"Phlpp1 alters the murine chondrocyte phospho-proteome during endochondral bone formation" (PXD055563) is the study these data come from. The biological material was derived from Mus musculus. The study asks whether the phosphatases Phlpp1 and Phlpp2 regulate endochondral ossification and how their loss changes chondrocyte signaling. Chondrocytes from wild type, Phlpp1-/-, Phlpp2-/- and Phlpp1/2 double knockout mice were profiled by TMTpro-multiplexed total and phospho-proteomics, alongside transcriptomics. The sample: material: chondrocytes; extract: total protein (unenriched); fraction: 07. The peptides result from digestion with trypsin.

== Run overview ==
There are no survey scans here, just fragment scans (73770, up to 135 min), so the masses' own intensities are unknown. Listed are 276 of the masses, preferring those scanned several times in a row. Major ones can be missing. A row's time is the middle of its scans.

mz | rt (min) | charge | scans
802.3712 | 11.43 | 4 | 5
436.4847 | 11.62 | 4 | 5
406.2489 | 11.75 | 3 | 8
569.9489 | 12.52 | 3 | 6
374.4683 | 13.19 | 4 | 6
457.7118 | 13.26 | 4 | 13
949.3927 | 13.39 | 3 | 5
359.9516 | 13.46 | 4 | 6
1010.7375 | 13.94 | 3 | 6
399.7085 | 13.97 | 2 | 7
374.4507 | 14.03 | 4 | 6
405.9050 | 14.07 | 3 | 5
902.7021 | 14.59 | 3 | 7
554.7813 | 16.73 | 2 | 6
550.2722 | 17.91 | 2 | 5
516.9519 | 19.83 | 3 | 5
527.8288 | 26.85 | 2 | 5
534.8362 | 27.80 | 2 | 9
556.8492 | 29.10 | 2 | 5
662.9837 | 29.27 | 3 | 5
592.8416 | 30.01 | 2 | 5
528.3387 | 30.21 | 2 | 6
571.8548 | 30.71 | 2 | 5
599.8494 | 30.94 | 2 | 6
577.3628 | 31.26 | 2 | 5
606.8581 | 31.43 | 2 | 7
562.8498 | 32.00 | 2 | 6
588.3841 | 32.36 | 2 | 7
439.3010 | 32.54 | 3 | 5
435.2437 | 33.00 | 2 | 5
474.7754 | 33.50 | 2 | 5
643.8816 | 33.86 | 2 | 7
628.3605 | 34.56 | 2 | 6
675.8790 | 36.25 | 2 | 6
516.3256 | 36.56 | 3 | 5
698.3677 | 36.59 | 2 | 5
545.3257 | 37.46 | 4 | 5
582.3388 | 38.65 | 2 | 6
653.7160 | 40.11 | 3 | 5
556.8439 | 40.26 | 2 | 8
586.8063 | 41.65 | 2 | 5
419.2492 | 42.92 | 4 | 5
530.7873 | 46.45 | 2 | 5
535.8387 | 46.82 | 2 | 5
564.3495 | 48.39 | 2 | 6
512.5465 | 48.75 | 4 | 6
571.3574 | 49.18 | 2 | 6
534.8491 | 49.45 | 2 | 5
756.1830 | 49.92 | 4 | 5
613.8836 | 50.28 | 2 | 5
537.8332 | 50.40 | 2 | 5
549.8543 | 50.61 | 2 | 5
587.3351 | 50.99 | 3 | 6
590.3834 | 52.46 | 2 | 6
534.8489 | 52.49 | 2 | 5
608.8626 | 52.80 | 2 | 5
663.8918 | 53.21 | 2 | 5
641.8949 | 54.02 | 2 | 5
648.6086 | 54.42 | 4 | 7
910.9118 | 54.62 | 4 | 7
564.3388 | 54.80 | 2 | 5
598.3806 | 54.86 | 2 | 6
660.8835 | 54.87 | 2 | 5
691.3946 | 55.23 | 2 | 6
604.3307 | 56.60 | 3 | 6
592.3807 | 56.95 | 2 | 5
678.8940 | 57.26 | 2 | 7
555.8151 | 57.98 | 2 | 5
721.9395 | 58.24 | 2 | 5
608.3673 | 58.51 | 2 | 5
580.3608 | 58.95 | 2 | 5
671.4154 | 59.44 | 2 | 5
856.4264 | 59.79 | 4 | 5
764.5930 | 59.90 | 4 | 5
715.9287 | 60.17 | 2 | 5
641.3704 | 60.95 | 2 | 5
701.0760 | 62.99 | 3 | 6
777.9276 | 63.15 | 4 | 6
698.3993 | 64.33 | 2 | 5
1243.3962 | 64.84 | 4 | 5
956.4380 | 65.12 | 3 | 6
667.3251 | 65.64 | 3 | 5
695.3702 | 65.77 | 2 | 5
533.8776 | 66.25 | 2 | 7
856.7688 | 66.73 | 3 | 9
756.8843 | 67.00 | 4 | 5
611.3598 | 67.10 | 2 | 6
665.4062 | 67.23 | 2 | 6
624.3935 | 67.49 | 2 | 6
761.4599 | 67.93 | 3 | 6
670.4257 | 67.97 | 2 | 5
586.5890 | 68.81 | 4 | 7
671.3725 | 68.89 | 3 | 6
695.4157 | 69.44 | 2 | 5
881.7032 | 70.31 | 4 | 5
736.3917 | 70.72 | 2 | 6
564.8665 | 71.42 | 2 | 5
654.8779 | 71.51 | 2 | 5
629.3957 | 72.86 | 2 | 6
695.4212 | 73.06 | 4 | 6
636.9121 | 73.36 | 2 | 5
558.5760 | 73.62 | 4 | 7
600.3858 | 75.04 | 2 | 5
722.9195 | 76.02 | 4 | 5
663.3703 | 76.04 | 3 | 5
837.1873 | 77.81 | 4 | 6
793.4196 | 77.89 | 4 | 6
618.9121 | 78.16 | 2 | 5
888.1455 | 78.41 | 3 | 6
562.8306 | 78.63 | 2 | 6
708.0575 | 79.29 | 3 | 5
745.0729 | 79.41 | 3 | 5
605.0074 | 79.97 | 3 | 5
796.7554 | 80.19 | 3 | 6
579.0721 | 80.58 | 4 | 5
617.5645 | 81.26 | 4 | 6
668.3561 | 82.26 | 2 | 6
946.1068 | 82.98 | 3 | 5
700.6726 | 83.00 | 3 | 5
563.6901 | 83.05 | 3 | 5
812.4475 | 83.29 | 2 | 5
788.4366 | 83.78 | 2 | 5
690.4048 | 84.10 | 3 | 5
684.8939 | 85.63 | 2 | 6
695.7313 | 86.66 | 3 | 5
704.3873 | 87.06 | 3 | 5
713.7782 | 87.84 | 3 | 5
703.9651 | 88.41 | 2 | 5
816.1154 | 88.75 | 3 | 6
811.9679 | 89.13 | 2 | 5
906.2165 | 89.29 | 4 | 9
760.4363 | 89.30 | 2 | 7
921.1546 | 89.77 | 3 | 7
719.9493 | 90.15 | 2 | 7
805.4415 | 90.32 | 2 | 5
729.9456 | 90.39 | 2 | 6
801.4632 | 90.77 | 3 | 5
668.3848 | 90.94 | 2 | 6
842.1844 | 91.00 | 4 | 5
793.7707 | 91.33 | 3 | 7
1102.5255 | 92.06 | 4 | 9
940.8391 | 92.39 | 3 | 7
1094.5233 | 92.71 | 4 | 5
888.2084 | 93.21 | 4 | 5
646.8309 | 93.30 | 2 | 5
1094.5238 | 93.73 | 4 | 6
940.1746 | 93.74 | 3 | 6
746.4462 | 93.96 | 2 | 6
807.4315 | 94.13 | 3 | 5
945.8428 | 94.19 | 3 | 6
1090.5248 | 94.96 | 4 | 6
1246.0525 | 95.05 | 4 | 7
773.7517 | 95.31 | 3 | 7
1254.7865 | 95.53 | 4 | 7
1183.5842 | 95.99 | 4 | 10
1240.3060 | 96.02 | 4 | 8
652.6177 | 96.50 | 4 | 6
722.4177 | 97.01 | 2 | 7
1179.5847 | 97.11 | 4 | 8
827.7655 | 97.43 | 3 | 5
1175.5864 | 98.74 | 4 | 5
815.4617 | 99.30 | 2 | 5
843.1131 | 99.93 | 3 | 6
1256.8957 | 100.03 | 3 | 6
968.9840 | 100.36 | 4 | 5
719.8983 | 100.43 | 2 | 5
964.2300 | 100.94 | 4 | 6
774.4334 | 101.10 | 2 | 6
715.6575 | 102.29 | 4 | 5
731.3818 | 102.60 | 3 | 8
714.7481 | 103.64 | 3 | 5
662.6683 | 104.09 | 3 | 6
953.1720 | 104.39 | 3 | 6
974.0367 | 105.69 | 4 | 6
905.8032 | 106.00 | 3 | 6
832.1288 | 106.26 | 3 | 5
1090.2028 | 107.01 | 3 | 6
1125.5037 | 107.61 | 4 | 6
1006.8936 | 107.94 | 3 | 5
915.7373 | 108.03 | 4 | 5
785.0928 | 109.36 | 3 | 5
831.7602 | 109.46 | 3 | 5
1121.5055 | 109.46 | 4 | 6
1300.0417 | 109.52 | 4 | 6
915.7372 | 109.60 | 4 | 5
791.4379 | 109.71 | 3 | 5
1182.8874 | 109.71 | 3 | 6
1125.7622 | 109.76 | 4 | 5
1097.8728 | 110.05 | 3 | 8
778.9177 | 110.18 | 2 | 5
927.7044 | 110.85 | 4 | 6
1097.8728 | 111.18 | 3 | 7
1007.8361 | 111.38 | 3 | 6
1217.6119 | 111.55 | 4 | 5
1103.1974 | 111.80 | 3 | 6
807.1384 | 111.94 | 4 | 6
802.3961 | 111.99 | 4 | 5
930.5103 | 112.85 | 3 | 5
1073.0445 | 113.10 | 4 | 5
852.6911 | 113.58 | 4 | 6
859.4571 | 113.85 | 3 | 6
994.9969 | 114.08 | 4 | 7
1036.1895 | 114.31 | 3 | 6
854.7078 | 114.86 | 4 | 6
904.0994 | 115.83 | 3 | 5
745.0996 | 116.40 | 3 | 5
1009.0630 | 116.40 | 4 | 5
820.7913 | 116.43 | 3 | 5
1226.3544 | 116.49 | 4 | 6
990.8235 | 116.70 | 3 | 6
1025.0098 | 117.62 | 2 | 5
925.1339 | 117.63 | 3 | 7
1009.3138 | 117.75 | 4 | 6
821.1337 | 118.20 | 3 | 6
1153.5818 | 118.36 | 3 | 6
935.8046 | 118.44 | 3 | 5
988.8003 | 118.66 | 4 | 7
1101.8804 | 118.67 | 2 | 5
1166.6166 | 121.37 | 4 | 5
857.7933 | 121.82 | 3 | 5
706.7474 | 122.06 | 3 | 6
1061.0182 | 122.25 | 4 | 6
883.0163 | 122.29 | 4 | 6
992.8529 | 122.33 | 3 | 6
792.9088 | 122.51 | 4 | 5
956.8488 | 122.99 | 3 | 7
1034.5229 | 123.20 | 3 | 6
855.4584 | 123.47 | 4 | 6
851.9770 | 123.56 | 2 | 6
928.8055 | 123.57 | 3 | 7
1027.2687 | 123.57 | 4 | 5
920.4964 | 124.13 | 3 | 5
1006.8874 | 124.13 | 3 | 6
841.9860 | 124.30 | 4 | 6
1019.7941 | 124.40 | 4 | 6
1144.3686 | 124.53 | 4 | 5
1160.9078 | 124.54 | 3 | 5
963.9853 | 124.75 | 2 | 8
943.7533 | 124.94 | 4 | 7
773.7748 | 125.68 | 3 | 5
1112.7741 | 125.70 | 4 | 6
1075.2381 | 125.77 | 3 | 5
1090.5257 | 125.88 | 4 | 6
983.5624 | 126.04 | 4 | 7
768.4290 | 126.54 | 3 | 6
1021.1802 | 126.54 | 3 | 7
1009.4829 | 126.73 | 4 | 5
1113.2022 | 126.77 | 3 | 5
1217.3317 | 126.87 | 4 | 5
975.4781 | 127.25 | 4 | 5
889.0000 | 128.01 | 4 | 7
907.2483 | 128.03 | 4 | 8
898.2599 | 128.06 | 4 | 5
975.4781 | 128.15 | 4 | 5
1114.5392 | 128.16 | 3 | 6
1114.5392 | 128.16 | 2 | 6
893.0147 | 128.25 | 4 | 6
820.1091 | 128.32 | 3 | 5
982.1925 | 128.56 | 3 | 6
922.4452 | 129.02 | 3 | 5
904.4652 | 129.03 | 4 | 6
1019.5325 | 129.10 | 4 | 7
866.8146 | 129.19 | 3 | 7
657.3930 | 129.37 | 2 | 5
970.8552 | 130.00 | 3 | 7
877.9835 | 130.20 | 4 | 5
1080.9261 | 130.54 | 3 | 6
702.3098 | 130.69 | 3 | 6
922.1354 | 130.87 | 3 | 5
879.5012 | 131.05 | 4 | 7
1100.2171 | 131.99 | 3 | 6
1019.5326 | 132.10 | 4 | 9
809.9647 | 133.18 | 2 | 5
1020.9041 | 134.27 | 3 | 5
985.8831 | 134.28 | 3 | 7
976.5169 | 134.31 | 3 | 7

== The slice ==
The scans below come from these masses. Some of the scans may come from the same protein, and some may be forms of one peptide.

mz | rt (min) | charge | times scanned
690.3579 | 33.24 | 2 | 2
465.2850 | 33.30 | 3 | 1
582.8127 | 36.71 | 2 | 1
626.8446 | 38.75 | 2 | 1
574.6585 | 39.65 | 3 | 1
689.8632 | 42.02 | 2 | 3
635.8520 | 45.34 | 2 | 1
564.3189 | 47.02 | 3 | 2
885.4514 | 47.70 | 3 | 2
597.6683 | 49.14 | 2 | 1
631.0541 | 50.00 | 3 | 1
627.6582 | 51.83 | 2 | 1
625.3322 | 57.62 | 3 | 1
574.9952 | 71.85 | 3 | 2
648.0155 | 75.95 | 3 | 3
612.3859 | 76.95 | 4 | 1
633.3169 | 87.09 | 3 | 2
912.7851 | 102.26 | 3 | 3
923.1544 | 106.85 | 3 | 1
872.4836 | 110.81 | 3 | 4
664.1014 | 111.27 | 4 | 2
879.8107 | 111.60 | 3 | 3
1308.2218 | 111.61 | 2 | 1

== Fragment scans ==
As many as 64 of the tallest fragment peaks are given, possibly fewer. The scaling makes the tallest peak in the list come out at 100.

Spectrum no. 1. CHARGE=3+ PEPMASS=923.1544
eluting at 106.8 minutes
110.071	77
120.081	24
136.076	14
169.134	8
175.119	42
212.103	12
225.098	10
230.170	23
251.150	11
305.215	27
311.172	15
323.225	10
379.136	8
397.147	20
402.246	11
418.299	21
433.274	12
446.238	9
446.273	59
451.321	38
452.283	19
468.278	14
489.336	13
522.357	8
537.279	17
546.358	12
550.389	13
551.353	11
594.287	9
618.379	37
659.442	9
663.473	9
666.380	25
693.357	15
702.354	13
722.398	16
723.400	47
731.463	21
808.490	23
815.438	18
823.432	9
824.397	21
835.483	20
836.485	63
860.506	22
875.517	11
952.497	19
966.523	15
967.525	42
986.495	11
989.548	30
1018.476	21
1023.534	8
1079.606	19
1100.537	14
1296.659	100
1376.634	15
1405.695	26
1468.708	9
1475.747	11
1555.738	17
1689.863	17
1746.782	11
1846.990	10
Peak annotations: 451.321: y1, 550.389: y2, 663.473: y3, 594.287: b2, 693.357: b3, 824.397: b4, 1018.476: b6, 1100.537: b17-H2O^2, 110.071: imm H, 305.215: whole tag
Sequence: [TMTpro]-C[Carbamidomethyl]EVMHGIEDSEATLEVIVK[TMTpro]
Estimated probability: 0.90
Protein: Aggrecan core protein (Acan, Q61282)

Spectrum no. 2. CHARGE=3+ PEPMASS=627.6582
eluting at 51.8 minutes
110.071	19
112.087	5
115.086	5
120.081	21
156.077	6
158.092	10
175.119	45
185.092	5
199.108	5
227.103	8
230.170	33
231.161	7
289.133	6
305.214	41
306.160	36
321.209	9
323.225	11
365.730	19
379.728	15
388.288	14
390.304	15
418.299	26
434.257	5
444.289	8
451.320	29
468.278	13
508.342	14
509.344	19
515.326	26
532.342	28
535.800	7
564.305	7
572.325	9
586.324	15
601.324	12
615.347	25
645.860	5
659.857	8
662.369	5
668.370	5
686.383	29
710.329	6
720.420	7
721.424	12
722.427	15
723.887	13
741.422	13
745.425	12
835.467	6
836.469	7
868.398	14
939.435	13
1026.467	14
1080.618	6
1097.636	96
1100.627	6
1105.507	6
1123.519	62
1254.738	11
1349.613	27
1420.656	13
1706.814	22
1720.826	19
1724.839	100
Peak annotations: 175.119: y1, 306.160: y2, 710.329: y5, 868.398: y7, 939.435: y8, 1026.467: y9, 1123.519: y10, 1349.613: y12, 1420.656: y13, 231.161: b1^2, 379.728: b4^2, 535.800: b8^2, 586.324: b9^2, 659.857: b10^2, 723.887: b11^2, 158.092: y1-NH3, 289.133: y2-NH3, 1105.507: y10-H2O, 515.326: b2-NH3, 741.422: b4-NH3, 112.087: imm R-NH3, 120.081: imm F, 305.214: whole tag
Sequence: [TMTpro]-RAPEPSAGTFQEMR
Estimated probability: 0.99
Protein: Rho guanine nucleotide exchange factor 40 (Arhgef40, Q3UPH7)

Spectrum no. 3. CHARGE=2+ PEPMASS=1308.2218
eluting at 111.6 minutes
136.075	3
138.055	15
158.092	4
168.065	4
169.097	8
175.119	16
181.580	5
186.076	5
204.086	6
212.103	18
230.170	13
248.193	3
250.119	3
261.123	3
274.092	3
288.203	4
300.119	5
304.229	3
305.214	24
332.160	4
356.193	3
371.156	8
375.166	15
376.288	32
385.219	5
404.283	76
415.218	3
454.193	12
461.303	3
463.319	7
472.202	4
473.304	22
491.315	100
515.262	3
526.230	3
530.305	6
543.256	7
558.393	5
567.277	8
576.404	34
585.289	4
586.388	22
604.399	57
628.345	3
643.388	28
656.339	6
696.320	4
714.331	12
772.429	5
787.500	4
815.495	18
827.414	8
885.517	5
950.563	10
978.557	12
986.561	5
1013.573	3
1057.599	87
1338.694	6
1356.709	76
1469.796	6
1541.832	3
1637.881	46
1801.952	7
Peak annotations: 175.119: y1, 288.203: y2, 530.305: y4, 643.388: y5, 772.429: y6, 885.517: y7, 986.561: y8, 1057.599: y9, 1356.709: y12, 1469.796: y13, 1637.881: y15, 404.283: b1, 491.315: b2, 604.399: b3, 815.495: b5, 978.557: b6, 158.092: y1-NH3, 385.219: y3-NH3, 1338.694: y12-H2O, 473.304: b2-H2O, 586.388: b3-H2O, 376.288: a1, 463.319: a2, 576.404: a3, 787.500: a5, 950.563: a6, 169.097: internal PA, 212.103: internal PN, 261.123: internal YP, 300.119: internal PSD, 332.160: internal YPA, 356.193: internal IQN, 371.156: internal PSDA, 375.166: internal PNY, 415.218: internal ATLE, 472.202: internal PSDAT, 543.256: internal PNYPA, 585.289: internal PSDATL, 656.339: internal PNYPAI, 136.075: imm Y, 305.214: whole tag
Sequence: [TMTpro]-VSLPNYPAIPSDATLEIQNLR
Estimated probability: 0.99
Protein: Aggrecan core protein (Acan, Q61282)

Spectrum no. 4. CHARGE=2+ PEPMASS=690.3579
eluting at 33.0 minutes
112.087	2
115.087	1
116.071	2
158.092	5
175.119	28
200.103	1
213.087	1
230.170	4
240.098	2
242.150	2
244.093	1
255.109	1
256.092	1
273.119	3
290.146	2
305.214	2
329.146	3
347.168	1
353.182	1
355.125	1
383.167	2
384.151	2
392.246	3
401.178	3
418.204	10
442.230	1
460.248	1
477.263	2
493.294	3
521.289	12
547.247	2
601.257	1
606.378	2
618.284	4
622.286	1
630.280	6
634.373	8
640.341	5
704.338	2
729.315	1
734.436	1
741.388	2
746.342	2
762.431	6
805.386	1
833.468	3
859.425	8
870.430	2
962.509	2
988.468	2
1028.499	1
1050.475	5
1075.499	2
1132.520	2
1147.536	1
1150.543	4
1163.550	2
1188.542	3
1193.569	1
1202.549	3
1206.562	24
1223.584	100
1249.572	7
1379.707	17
Peak annotations: 175.119: y1, 290.146: y2, 418.204: y3, 547.247: y4, 618.284: y5, 746.342: y6, 859.425: y7, 988.468: y8, 392.246: b1, 521.289: b2, 634.373: b3, 762.431: b4, 833.468: b5, 962.509: b6, 158.092: y1-NH3, 273.119: y2-NH3, 401.178: y3-NH3, 601.257: y5-NH3, 729.315: y6-NH3, 493.294: a2, 606.378: a3, 734.436: a4, 1379.707: precursor, 329.146: internal QAE, 442.230: internal EIQA, 112.087: imm R-NH3, 305.214: whole tag
Sequence: [TMTpro]-SEIQAEQDR
Estimated probability: 0.99
Protein: MICOS complex subunit Mic60 (Immt, Q8CAQ8)

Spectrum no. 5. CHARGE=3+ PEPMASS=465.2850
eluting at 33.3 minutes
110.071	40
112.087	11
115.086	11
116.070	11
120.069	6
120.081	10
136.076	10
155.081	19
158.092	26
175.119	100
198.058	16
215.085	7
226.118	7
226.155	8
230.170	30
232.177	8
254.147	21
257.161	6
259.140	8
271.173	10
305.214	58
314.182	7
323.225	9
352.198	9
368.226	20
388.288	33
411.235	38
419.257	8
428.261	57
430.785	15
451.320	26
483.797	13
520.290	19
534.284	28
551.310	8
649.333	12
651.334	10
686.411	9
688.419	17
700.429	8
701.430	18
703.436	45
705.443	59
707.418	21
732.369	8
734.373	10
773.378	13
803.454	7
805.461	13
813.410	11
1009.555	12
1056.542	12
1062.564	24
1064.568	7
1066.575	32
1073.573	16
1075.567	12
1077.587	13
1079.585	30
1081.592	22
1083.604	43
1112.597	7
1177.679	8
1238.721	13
Peak annotations: 175.119: y1, 428.261: y4, 430.785: y5^2, 419.257: b2, 534.284: b3, 483.797: b4^2, 158.092: y1-NH3, 257.161: y2-NH3, 314.182: y3-NH3, 411.235: y4-NH3, 254.147: internal PGV, 112.087: imm R-NH3, 305.214: whole tag
Sequence: [TMTpro]-GGDK[TMTpro]PGVR
Estimated probability: 0.98
Protein: Aggrecan core protein (Acan, Q61282)

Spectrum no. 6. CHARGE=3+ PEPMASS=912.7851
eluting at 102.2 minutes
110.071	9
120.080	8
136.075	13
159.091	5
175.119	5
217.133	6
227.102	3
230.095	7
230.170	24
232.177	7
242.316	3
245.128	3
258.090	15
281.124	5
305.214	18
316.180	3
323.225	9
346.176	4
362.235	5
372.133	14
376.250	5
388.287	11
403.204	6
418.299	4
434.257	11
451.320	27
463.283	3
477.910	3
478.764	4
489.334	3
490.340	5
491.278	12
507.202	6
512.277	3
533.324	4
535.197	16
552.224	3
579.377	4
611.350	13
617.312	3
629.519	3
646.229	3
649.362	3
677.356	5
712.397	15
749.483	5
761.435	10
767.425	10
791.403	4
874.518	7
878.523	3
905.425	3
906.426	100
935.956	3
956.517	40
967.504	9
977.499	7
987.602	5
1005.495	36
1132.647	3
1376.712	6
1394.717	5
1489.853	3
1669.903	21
Peak annotations: 451.320: y1, 611.350: y2, 712.397: y3, 956.517: y5, 478.764: y5^2, 362.235: b1, 491.278: b2, 677.356: b3, 791.403: b4, 906.426: b5, 1005.495: b6, 463.283: a2, 649.362: a3, 977.499: a6, 217.133: internal PF-CO, 230.095: internal PC[Carbamidomethyl]-CO, 245.128: internal PF, 258.090: internal PC[Carbamidomethyl], 346.176: internal PFT, 372.133: internal PC[Carbamidomethyl]N, 535.197: internal PC[Carbamidomethyl]NY, 120.080: imm F, 136.075: imm Y, 159.091: imm W, 305.214: whole tag
Sequence: [TMTpro]-GEWNDVPC[Carbamidomethyl]NYQLPFTC[Carbamidomethyl]K[TMTpro]
Estimated probability: 0.99
Protein: Aggrecan core protein (Acan, Q61282)

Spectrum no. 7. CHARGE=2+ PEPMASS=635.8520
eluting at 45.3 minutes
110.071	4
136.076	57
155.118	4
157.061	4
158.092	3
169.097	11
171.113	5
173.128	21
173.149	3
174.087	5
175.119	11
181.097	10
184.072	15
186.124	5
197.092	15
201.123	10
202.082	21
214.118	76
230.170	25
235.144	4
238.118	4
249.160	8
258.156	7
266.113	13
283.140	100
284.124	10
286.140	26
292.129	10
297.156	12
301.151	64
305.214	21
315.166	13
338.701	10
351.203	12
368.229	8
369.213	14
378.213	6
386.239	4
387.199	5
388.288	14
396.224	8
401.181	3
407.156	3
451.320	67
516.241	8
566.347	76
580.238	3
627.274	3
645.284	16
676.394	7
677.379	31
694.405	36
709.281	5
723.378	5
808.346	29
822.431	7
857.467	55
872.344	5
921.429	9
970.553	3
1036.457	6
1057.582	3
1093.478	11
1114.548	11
Peak annotations: 451.320: y1, 566.347: y2, 694.405: y3, 857.467: y4, 970.553: y5, 1057.582: y6, 214.118: b2, 301.151: b3, 676.394: y3-H2O, 677.379: y3-NH3, 197.092: b2-NH3, 283.140: b3-H2O, 284.124: b3-NH3, 396.224: b4-H2O, 186.124: a2, 173.128: internal SI-CO, 174.087: internal NS-CO, 184.072: internal NS-H2O, 201.123: internal SI, 202.082: internal NS, 292.129: internal YQ, 297.156: internal NSI-H2O, 315.166: internal NSI, 407.156: internal YQD, 136.076: imm Y, 305.214: whole tag
Sequence: VNSIYQDK[TMTpro]
Estimated probability: 0.99
Protein: Aggrecan core protein (Acan, Q61282)

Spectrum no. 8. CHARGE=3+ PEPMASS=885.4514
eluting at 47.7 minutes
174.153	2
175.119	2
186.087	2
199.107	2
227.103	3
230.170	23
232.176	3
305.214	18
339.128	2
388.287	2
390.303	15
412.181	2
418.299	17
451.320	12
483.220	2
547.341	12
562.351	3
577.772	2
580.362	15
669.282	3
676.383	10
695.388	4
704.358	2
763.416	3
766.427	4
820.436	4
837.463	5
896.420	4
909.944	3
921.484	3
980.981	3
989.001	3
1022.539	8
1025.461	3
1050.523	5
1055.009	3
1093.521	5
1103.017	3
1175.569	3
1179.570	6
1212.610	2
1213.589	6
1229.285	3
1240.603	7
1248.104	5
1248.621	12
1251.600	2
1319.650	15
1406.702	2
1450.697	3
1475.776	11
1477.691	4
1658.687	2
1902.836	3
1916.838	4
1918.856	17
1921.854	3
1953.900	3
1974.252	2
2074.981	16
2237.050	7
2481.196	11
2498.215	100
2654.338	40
Peak annotations: 451.320: y1, 580.362: y2, 695.388: y3, 766.427: y4, 837.463: y5, 1022.539: y7, 1475.776: y11, 2237.050: y18, 418.299: b1, 547.341: b2, 676.383: b3, 763.416: b4, 820.436: b5, 921.484: b6, 1050.523: b7, 1179.570: b8, 1406.702: b10, 2074.981: b17, 562.351: y2-H2O, 980.981: y16-H2O^2, 1093.521: b18-H2O^2, 390.303: a1, 2654.338: precursor, 412.181: internal PEGQ, 483.220: internal PEGQA, 305.214: whole tag
Sequence: [TMTpro]-IEESGTEEARPEGQAADEK[TMTpro]
Estimated probability: 0.99
Protein: SWI/SNF complex subunit SMARCC2 (Smarcc2, Q6PDG5)

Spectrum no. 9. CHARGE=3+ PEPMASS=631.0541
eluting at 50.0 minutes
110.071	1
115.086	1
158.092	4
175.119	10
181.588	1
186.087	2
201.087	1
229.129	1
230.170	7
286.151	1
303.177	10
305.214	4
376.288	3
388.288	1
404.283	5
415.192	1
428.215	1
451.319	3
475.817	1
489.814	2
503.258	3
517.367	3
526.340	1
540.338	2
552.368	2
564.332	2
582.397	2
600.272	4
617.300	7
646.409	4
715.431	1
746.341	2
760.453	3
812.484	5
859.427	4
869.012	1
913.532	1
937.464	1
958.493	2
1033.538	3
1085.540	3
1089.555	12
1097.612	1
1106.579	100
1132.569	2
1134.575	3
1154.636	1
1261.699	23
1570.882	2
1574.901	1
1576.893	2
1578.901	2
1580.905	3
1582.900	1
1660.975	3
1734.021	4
Peak annotations: 451.319: y1, 552.368: y2, 715.431: y3, 812.484: y4, 913.532: y5, 1097.612: y7, 1154.636: y8, 489.814: b4^2, 540.338: b5^2, 305.214: whole tag
Sequence: [TMTpro]-K[TMTpro]GPSTPYTK[TMTpro]
Estimated probability: 0.90
Protein: SWI/SNF complex subunit SMARCC2 (Smarcc2, Q6PDG5)
Apparently also in the isolation window: [TMTpro]-VLENAEGAR (2+), giving 175.119: y1, 303.177: y3, 503.258: y5, 517.367: b2, 617.300: y6, 646.409: b3, 746.341: y7, 760.453: b4, 859.427: y8

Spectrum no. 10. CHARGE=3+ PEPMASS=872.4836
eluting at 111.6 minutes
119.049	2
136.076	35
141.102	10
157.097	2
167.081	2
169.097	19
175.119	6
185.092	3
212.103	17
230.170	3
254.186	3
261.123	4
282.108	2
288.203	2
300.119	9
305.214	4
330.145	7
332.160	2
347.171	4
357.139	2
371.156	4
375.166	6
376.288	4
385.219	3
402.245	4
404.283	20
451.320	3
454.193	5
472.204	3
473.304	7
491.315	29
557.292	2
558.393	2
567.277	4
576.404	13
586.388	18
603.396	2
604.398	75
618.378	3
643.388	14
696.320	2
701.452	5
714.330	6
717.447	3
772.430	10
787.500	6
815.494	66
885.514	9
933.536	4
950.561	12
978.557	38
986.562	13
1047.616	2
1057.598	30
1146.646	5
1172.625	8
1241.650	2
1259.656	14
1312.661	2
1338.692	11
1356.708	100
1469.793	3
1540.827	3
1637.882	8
The same neutral mass as scan 3, at another charge and at about the same time. The peaks in common include that scan's y5, y6, y7, y8, y9, y12, y13 and y15.
Peak annotations: 175.119: y1, 288.203: y2, 402.245: y3, 643.388: y5, 772.430: y6, 885.514: y7, 986.562: y8, 1057.598: y9, 1172.625: y10, 1259.656: y11, 1356.708: y12, 1469.793: y13, 1540.827: y14, 1637.882: y15, 404.283: b1, 491.315: b2, 604.398: b3, 701.452: b4, 815.494: b5, 978.557: b6, 1146.646: b8, 385.219: y3-NH3, 1241.650: y11-H2O, 1338.692: y12-H2O, 473.304: b2-H2O, 586.388: b3-H2O, 376.288: a1, 576.404: a3, 787.500: a5, 950.561: a6, 141.102: internal PA-CO, 157.097: internal PS-CO, 167.081: internal PS-H2O, 169.097: internal PA, 185.092: internal PS, 212.103: internal PN, 261.123: internal YP, 282.108: internal PSD-H2O, 300.119: internal PSD, 332.160: internal YPA, 371.156: internal PSDA, 375.166: internal PNY, 472.204: internal PSDAT, 136.076: imm Y, 305.214: whole tag
Sequence: [TMTpro]-VSLPNYPAIPSDATLEIQNLR
Estimated probability: 0.99
Protein: Aggrecan core protein (Acan, Q61282)

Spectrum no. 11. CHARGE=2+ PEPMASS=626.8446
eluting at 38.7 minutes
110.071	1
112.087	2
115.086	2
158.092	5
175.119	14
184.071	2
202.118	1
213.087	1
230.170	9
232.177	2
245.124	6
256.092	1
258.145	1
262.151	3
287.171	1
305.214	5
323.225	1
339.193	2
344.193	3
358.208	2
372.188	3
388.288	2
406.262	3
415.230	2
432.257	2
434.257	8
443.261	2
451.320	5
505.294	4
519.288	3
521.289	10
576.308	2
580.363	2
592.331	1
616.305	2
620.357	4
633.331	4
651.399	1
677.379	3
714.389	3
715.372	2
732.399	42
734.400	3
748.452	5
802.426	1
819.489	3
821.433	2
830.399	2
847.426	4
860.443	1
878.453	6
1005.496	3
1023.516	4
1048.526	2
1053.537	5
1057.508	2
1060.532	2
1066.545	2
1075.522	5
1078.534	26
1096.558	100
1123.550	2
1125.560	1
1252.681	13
Peak annotations: 175.119: y1, 262.151: y2, 432.257: y4, 519.288: y5, 576.308: y6, 633.331: y7, 732.399: y8, 847.426: y9, 406.262: b1, 521.289: b2, 620.357: b3, 677.379: b4, 734.400: b5, 821.433: b6, 878.453: b7, 158.092: y1-NH3, 245.124: y2-NH3, 358.208: y3-NH3, 415.230: y4-NH3, 616.305: y7-NH3, 714.389: y8-H2O, 715.372: y8-NH3, 830.399: y9-NH3, 860.443: b7-H2O, 1252.681: precursor, 258.145: internal SGL, 112.087: imm R-NH3, 305.214: whole tag
Sequence: [TMTpro]-TDVGGSGLSR
Estimated probability: 0.99
Protein: Isobutyryl-CoA dehydrogenase, mitochondrial (Acad8, Q9D7B6)

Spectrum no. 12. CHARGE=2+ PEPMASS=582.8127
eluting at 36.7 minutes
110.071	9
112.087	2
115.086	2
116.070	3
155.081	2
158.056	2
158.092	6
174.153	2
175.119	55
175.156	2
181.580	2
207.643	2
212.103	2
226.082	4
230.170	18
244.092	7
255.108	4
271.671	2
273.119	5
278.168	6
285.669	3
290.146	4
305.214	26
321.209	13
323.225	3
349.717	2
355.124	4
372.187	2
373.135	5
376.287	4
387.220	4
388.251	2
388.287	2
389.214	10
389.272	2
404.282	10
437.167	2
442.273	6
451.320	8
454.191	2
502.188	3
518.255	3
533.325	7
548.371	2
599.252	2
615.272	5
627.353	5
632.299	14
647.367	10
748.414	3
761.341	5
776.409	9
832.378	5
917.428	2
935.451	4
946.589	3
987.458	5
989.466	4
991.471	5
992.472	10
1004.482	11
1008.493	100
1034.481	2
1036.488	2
Peak annotations: 175.119: y1, 290.146: y2, 389.214: y3, 518.255: y4, 632.299: y5, 761.341: y6, 404.282: b1, 533.325: b2, 647.367: b3, 776.409: b4, 158.092: y1-NH3, 273.119: y2-NH3, 372.187: y3-NH3, 615.272: y5-NH3, 376.287: a1, 748.414: a4, 355.124: internal ENE-H2O, 373.135: internal ENE, 112.087: imm R-NH3, 305.214: whole tag
Sequence: [TMTpro]-VENEVDR
Estimated probability: 0.99
Protein: Tetraspanin-3 (Tspan3, Q9QY33)

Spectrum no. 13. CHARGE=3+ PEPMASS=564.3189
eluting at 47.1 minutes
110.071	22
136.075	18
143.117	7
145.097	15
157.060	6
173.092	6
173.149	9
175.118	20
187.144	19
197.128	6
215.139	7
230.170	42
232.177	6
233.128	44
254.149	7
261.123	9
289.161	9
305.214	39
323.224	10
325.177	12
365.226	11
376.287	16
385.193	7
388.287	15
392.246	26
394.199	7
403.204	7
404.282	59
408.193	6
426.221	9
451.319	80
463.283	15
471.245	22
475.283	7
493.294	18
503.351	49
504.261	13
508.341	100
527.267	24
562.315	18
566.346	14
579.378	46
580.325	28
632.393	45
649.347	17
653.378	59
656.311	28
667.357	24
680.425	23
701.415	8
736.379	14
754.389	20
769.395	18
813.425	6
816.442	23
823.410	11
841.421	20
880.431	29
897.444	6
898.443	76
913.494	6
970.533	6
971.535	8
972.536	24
Peak annotations: 451.319: y1, 508.341: y2, 579.378: y3, 680.425: y4, 392.246: b1, 493.294: b2, 580.325: b3, 667.357: b4, 754.389: b5, 841.421: b6, 898.443: b7, 475.283: b2-H2O, 562.315: b3-H2O, 649.347: b4-H2O, 736.379: b5-H2O, 823.410: b6-H2O, 880.431: b7-H2O, 813.425: a6, 145.097: internal TA-CO, 173.092: internal TA, 187.144: internal LT-CO, 197.128: internal LT-H2O, 215.139: internal LT, 305.214: whole tag
Sequence: [TMTpro]-STSSSSGLTAGK[TMTpro]
Estimated probability: 0.99
Protein: MICOS complex subunit Mic60 (Immt, Q8CAQ8)

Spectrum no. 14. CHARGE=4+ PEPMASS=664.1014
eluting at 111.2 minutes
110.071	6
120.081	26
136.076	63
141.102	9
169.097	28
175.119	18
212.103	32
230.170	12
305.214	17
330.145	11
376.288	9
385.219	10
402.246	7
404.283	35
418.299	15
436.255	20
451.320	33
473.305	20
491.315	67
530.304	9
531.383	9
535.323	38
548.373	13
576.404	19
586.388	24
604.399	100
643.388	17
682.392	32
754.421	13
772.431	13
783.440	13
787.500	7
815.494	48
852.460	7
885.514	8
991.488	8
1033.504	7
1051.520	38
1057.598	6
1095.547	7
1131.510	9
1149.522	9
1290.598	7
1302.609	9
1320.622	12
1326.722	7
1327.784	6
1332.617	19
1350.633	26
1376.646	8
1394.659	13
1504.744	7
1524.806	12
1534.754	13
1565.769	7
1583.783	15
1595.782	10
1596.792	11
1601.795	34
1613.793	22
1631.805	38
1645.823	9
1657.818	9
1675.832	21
Against scan 3, this peptide measures about 37.95 Da heavier. Recurring here: scan 3's b3, b5, y1, y4, y5, y6, y7 and y9. Moved by the same mass: scan 3's y12 to 1394.659, y15 to 1675.832.
Peak annotations: 175.119: y1, 402.246: y3, 530.304: y4, 643.388: y5, 772.431: y6, 885.514: y7, 1057.598: y9, 1394.659: y12, 1675.832: y15, 404.283: b1, 491.315: b2, 604.399: b3, 815.494: b5, 1596.792: b12, 385.219: y3-NH3, 754.421: y6-H2O, 1376.646: y12-H2O, 1657.818: y15-H2O, 473.305: b2-H2O, 586.388: b3-H2O, 376.288: a1, 576.404: a3, 787.500: a5, 141.102: internal PA-CO, 169.097: internal PA, 212.103: internal PN, 136.076: imm Y, 305.214: whole tag
Sequence: [TMTpro]-VSLPNYPAIPSDATLEIQNLR + a calcium ion in place of two protons (+37.947 Da) (site open)
Estimated probability: 0.90
Protein: Aggrecan core protein (Acan, Q61282)

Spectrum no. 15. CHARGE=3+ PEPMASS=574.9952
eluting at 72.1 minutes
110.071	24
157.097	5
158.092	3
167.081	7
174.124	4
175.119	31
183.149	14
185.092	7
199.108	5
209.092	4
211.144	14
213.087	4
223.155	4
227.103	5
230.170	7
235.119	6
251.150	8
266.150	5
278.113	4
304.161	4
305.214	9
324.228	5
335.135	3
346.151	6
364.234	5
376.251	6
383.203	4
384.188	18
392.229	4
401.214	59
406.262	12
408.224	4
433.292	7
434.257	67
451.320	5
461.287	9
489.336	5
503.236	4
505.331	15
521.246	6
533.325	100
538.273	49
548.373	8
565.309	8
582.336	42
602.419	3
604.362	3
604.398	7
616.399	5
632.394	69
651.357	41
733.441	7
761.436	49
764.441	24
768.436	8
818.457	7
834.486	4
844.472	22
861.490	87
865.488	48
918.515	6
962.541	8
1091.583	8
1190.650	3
Peak annotations: 175.119: y1, 304.161: y2, 401.214: y3, 538.273: y4, 651.357: y5, 764.441: y6, 861.490: y7, 962.541: y8, 1091.583: y9, 1190.650: y10, 434.257: b1, 533.325: b2, 632.394: b3, 761.436: b4, 158.092: y1-NH3, 383.203: y3-H2O, 384.188: y3-NH3, 521.246: y4-NH3, 844.472: b5-H2O, 406.262: a1, 505.331: a2, 604.398: a3, 733.441: a4, 183.149: internal PL-CO, 199.108: internal TP, 209.092: internal PE-H2O, 211.144: internal PL, 223.155: internal LH-CO, 227.103: internal PE, 235.119: internal HP, 251.150: internal LH, 324.228: internal PLL, 364.234: internal LLH, 461.287: internal PLLH, 110.071: imm H, 305.214: whole tag
Sequence: [TMTpro]-EVVETPLLHPER
Estimated probability: 0.99
Protein: 26S proteasome regulatory subunit 7 (Psmc2, P46471)

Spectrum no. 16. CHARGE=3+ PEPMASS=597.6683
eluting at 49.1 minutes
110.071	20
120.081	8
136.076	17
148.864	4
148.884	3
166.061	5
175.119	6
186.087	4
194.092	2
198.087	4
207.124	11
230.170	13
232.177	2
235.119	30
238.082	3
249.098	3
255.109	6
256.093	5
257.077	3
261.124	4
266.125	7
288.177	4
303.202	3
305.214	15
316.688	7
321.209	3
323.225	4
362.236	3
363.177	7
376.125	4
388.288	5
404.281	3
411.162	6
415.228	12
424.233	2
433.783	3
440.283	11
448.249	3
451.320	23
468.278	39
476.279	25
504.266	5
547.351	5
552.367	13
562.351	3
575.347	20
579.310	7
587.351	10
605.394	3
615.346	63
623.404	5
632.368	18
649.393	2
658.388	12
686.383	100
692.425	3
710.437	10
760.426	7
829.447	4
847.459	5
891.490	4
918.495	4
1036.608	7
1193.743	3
Peak annotations: 451.320: y1, 552.367: y2, 623.404: y3, 710.437: y4, 362.236: b1, 476.279: b2, 575.347: b3, 632.368: b4, 760.426: b5, 847.459: b6, 918.495: b7, 605.394: y3-H2O, 303.202: y3-H2O^2, 692.425: y4-H2O, 615.346: b4-NH3, 829.447: b6-H2O, 547.351: a3, 136.076: imm Y, 305.214: whole tag
Sequence: [TMTpro]-GNVGQSAYSATK[TMTpro]
Estimated probability: 0.99
Protein: 3-oxoacyl-[acyl-carrier-protein] reductase (Cbr4, Q91VT4)

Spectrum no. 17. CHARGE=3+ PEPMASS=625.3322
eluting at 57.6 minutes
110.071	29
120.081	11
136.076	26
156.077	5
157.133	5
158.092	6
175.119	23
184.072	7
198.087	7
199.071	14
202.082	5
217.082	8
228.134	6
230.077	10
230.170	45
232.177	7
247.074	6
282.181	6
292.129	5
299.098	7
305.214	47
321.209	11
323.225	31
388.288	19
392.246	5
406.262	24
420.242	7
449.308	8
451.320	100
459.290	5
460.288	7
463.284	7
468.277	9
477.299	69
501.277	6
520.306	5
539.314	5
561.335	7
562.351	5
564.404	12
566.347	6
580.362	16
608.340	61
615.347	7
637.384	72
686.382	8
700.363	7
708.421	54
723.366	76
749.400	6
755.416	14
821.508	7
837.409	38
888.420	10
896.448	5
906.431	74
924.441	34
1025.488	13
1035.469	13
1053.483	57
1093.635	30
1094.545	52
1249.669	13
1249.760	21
Peak annotations: 451.320: y1, 580.362: y2, 637.384: y3, 708.421: y4, 821.508: y5, 406.262: b1, 477.299: b2, 608.340: b3, 723.366: b4, 837.409: b5, 924.441: b6, 1053.483: b7, 562.351: y2-H2O, 459.290: b2-H2O, 906.431: b6-H2O, 1035.469: b7-H2O, 449.308: a2, 896.448: a6, 1025.488: a7, 184.072: internal NS-H2O, 199.071: internal SE-H2O, 202.082: internal NS, 217.082: internal SE, 230.077: internal DN, 247.074: internal MD, 305.214: whole tag
Sequence: [TMTpro]-TAMDNSEIAGEK[TMTpro]
Estimated probability: 0.99
Protein: MICOS complex subunit Mic60 (Immt, Q8CAQ8)

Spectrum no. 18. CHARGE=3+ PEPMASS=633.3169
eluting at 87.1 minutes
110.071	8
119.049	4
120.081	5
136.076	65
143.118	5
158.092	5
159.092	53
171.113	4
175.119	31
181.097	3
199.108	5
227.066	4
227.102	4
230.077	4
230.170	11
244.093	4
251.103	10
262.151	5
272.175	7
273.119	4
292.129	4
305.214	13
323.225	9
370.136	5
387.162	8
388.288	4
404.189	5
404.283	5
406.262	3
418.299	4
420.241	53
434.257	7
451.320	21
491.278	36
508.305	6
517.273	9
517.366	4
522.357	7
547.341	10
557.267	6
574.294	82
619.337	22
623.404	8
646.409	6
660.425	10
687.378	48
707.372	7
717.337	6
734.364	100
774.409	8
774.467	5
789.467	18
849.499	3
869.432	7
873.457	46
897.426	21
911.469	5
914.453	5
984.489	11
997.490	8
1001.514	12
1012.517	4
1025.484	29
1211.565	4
Peak annotations: 175.119: y1, 404.189: y3, 517.273: y4, 574.294: y5, 687.378: y6, 873.457: y7, 1001.514: y8, 420.241: b1, 491.278: b2, 619.337: b3, 734.364: b4, 897.426: b5, 1025.484: b6, 1211.565: b7, 158.092: y1-NH3, 273.119: y2-NH3, 387.162: y3-NH3, 557.267: y5-NH3, 984.489: y8-NH3, 717.337: b4-NH3, 869.432: a5, 997.490: a6, 143.118: internal IG-CO, 171.113: internal IG, 230.077: internal ND, 244.093: internal QD, 292.129: internal YQ, 136.076: imm Y, 159.092: imm W, 305.214: whole tag
Sequence: [TMTpro]-N[Deamidated]AQDYQWIGLNDR
Estimated probability: 0.99
Protein: Aggrecan core protein (Acan, Q61282)

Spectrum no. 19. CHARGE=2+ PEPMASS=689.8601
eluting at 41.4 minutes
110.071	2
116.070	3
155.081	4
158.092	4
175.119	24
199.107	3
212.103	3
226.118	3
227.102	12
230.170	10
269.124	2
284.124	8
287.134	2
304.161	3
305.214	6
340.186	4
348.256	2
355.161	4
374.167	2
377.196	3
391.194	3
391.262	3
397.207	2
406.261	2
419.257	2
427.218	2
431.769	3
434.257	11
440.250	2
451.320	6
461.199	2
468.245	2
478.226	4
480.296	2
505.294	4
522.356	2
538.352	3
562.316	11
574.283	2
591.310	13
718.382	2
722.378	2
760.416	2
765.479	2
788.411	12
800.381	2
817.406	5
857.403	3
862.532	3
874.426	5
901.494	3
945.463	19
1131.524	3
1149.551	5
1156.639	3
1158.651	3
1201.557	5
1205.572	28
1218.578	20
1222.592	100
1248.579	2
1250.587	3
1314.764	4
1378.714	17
Peak annotations: 175.119: y1, 304.161: y2, 391.194: y3, 478.226: y4, 591.310: y5, 817.406: y7, 874.426: y8, 945.463: y9, 434.257: b1, 505.294: b2, 562.316: b3, 788.411: b5, 901.494: b6, 158.092: y1-NH3, 287.134: y2-NH3, 374.167: y3-NH3, 461.199: y4-NH3, 574.283: y5-NH3, 800.381: y7-NH3, 857.403: y8-NH3, 406.261: a1, 760.416: a5, 1378.714: precursor, 226.118: internal AGP, 284.124: internal GPE, 340.186: internal PEL, 355.161: internal AGPE, 397.207: internal GPEL, 427.218: internal PELS, 305.214: whole tag
Sequence: [TMTpro]-EAGPELSSER
Estimated probability: 0.99
Protein: Rho guanine nucleotide exchange factor 40 (Arhgef40, Q3UPH7)

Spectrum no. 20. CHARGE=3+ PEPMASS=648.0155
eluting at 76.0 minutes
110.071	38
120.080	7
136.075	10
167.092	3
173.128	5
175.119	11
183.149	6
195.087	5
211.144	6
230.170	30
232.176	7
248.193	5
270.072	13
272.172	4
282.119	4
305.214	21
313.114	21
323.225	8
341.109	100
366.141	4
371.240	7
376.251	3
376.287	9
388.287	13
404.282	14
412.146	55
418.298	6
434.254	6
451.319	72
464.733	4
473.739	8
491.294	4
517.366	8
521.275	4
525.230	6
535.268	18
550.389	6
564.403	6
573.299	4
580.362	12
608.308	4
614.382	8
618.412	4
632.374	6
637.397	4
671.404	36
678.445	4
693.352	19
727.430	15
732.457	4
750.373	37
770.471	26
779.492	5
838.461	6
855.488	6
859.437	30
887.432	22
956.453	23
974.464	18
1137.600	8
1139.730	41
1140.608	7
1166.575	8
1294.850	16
Peak annotations: 451.319: y1, 580.362: y2, 727.430: y3, 855.488: y4, 491.294: b1, 693.352: b3, 750.373: b4, 887.432: b5, 974.464: b6, 608.308: b8^2, 838.461: y4-NH3, 956.453: b6-H2O, 535.268: b7-H2O^2, 859.437: a5, 282.119: internal GHS, 110.071: imm H, 120.080: imm F, 305.214: whole tag
Sequence: [TMTpro]-WSDGHSLQFEK[TMTpro]
Estimated probability: 0.99
Protein: Aggrecan core protein (Acan, Q61282)

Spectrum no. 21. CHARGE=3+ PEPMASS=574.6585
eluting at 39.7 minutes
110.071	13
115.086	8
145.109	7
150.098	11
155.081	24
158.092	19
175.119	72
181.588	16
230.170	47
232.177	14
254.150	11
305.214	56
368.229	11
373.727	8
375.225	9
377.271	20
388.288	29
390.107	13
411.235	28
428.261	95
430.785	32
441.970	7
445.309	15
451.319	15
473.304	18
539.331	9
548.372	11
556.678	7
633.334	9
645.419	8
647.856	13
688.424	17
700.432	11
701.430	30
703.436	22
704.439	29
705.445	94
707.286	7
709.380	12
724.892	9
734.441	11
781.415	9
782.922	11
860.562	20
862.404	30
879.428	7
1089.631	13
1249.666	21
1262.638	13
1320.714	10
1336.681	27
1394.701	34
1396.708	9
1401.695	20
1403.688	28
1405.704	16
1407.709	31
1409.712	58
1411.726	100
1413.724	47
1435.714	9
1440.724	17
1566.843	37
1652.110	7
Compared with scan 5, this peptide measures about 328.12 Da heavier. The peaks in common include scan 5's y1, y4 and y5^2. Moved by the same mass, divided by the ion's charge: scan 5's b3 to 862.404 (b6 here), b4^2 to 647.856 (b7^2 here).
Peak annotations: 175.119: y1, 428.261: y4, 860.562: y5, 430.785: y5^2, 1089.631: y8, 1249.666: y9, 473.304: b2, 633.334: b3, 862.404: b6, 647.856: b7^2, 724.892: b9^2, 158.092: y1-NH3, 411.235: y4-NH3, 445.309: a2, 254.150: internal PGV, 390.107: internal C[Carbamidomethyl]GGD, 305.214: whole tag
Sequence: [TMTpro]-PAC[Carbamidomethyl]GGDK[TMTpro]PGVR
Estimated probability: 0.99
Protein: Aggrecan core protein (Acan, Q61282)

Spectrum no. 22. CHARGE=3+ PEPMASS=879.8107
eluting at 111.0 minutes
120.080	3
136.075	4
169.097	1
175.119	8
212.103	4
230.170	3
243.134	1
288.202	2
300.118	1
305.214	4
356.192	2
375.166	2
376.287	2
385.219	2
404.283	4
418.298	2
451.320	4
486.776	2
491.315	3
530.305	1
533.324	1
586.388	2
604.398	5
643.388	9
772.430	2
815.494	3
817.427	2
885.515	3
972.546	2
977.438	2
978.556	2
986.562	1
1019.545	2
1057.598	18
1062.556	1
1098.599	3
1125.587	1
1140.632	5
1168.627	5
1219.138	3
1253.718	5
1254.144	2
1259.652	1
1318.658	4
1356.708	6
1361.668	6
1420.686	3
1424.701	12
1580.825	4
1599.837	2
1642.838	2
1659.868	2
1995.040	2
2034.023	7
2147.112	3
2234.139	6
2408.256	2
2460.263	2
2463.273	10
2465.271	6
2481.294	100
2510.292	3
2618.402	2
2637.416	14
Peak annotations: -
Sequence: none found

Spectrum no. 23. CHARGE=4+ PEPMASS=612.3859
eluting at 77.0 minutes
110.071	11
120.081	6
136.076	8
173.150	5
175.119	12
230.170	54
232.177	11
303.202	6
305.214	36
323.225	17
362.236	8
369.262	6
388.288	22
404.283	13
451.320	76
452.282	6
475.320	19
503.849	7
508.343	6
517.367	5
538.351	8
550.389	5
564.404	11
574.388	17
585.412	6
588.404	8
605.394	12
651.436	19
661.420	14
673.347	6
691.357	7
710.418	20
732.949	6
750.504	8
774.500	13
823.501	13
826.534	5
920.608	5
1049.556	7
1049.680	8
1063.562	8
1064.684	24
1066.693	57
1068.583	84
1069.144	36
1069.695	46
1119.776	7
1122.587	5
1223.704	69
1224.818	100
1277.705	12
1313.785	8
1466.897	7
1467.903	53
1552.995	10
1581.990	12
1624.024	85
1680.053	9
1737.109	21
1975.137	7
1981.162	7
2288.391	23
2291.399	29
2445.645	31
Peak annotations: 451.320: y1, 710.418: y3, 823.501: y4, 1277.705: y8, 369.262: b1^2, 585.412: b2^2, 1624.024: b6, 1737.109: b7, 1049.556: y6-H2O, 305.214: whole tag
Sequence: [TMTpro]-K[TMTpro]K[TMTpro]PLEDLVC[Carbamidomethyl]K[TMTpro]
Estimated probability: 0.98
Protein: E3 ubiquitin-protein ligase listerin (Ltn1, Q6A009)

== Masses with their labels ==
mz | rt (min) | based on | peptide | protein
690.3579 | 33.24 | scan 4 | [TMTpro]-SEIQAEQDR | Immt
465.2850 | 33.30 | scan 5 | [TMTpro]-GGDK[TMTpro]PGVR | Acan
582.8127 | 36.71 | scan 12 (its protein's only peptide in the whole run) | [TMTpro]-VENEVDR | Tspan3 (rests on one peptide)
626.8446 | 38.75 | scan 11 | [TMTpro]-TDVGGSGLSR | Acad8
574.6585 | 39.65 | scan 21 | [TMTpro]-PAC[Carbamidomethyl]GGDK[TMTpro]PGVR | Acan
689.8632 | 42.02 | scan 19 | [TMTpro]-EAGPELSSER | Arhgef40
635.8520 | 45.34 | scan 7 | VNSIYQDK[TMTpro] | Acan
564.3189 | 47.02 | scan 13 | [TMTpro]-STSSSSGLTAGK[TMTpro] | Immt
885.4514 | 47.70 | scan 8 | [TMTpro]-IEESGTEEARPEGQAADEK[TMTpro] | Smarcc2
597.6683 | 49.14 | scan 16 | [TMTpro]-GNVGQSAYSATK[TMTpro] | Cbr4
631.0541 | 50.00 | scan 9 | [TMTpro]-K[TMTpro]GPSTPYTK[TMTpro] | Smarcc2
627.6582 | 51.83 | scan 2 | [TMTpro]-RAPEPSAGTFQEMR | Arhgef40
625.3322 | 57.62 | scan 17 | [TMTpro]-TAMDNSEIAGEK[TMTpro] | Immt
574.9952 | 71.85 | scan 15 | [TMTpro]-EVVETPLLHPER | Psmc2
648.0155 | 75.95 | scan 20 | [TMTpro]-WSDGHSLQFEK[TMTpro] | Acan
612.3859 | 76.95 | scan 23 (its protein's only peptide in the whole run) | [TMTpro]-K[TMTpro]K[TMTpro]PLEDLVC[Carbamidomethyl]K[TMTpro] | Ltn1 (rests on one peptide)
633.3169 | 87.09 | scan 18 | [TMTpro]-N[Deamidated]AQDYQWIGLNDR | Acan
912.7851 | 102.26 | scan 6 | [TMTpro]-GEWNDVPC[Carbamidomethyl]NYQLPFTC[Carbamidomethyl]K[TMTpro] | Acan
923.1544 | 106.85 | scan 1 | [TMTpro]-C[Carbamidomethyl]EVMHGIEDSEATLEVIVK[TMTpro] | Acan
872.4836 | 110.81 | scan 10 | [TMTpro]-VSLPNYPAIPSDATLEIQNLR | Acan
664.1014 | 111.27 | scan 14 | [TMTpro]-VSLPNYPAIPSDATLEIQNLR and a calcium ion in place of two protons (+37.947 Da), position not fixed by the fragments | Acan
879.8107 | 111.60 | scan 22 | not assigned | -
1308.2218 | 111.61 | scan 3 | [TMTpro]-VSLPNYPAIPSDATLEIQNLR | Acan

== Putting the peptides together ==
- Scans 1, 3, 5, 6, 7, 10, 14, 18, 20 and 21: 8 peptides of Aggrecan core protein (Acan, Q61282). These scans cover residues 96-124, 133-151, 650-660, 1972-1984, 1992-2002 and 2027-2043 of its 2132 residues.
- Scans 2 and 19: 2 peptides of Rho guanine nucleotide exchange factor 40 (Arhgef40, Q3UPH7). These scans cover residues 908-921 and 1222-1231 of its 1517 residues.
- Scans 4, 13 and 17: 3 peptides of MICOS complex subunit Mic60 (Immt, Q8CAQ8). These scans cover residues 34-45, 257-268 and 457-465 of its 757 residues.
- Scans 8 and 9: 2 peptides of SWI/SNF complex subunit SMARCC2 (Smarcc2, Q6PDG5). These scans cover residues 318-326 and 751-769 of its 1213 residues.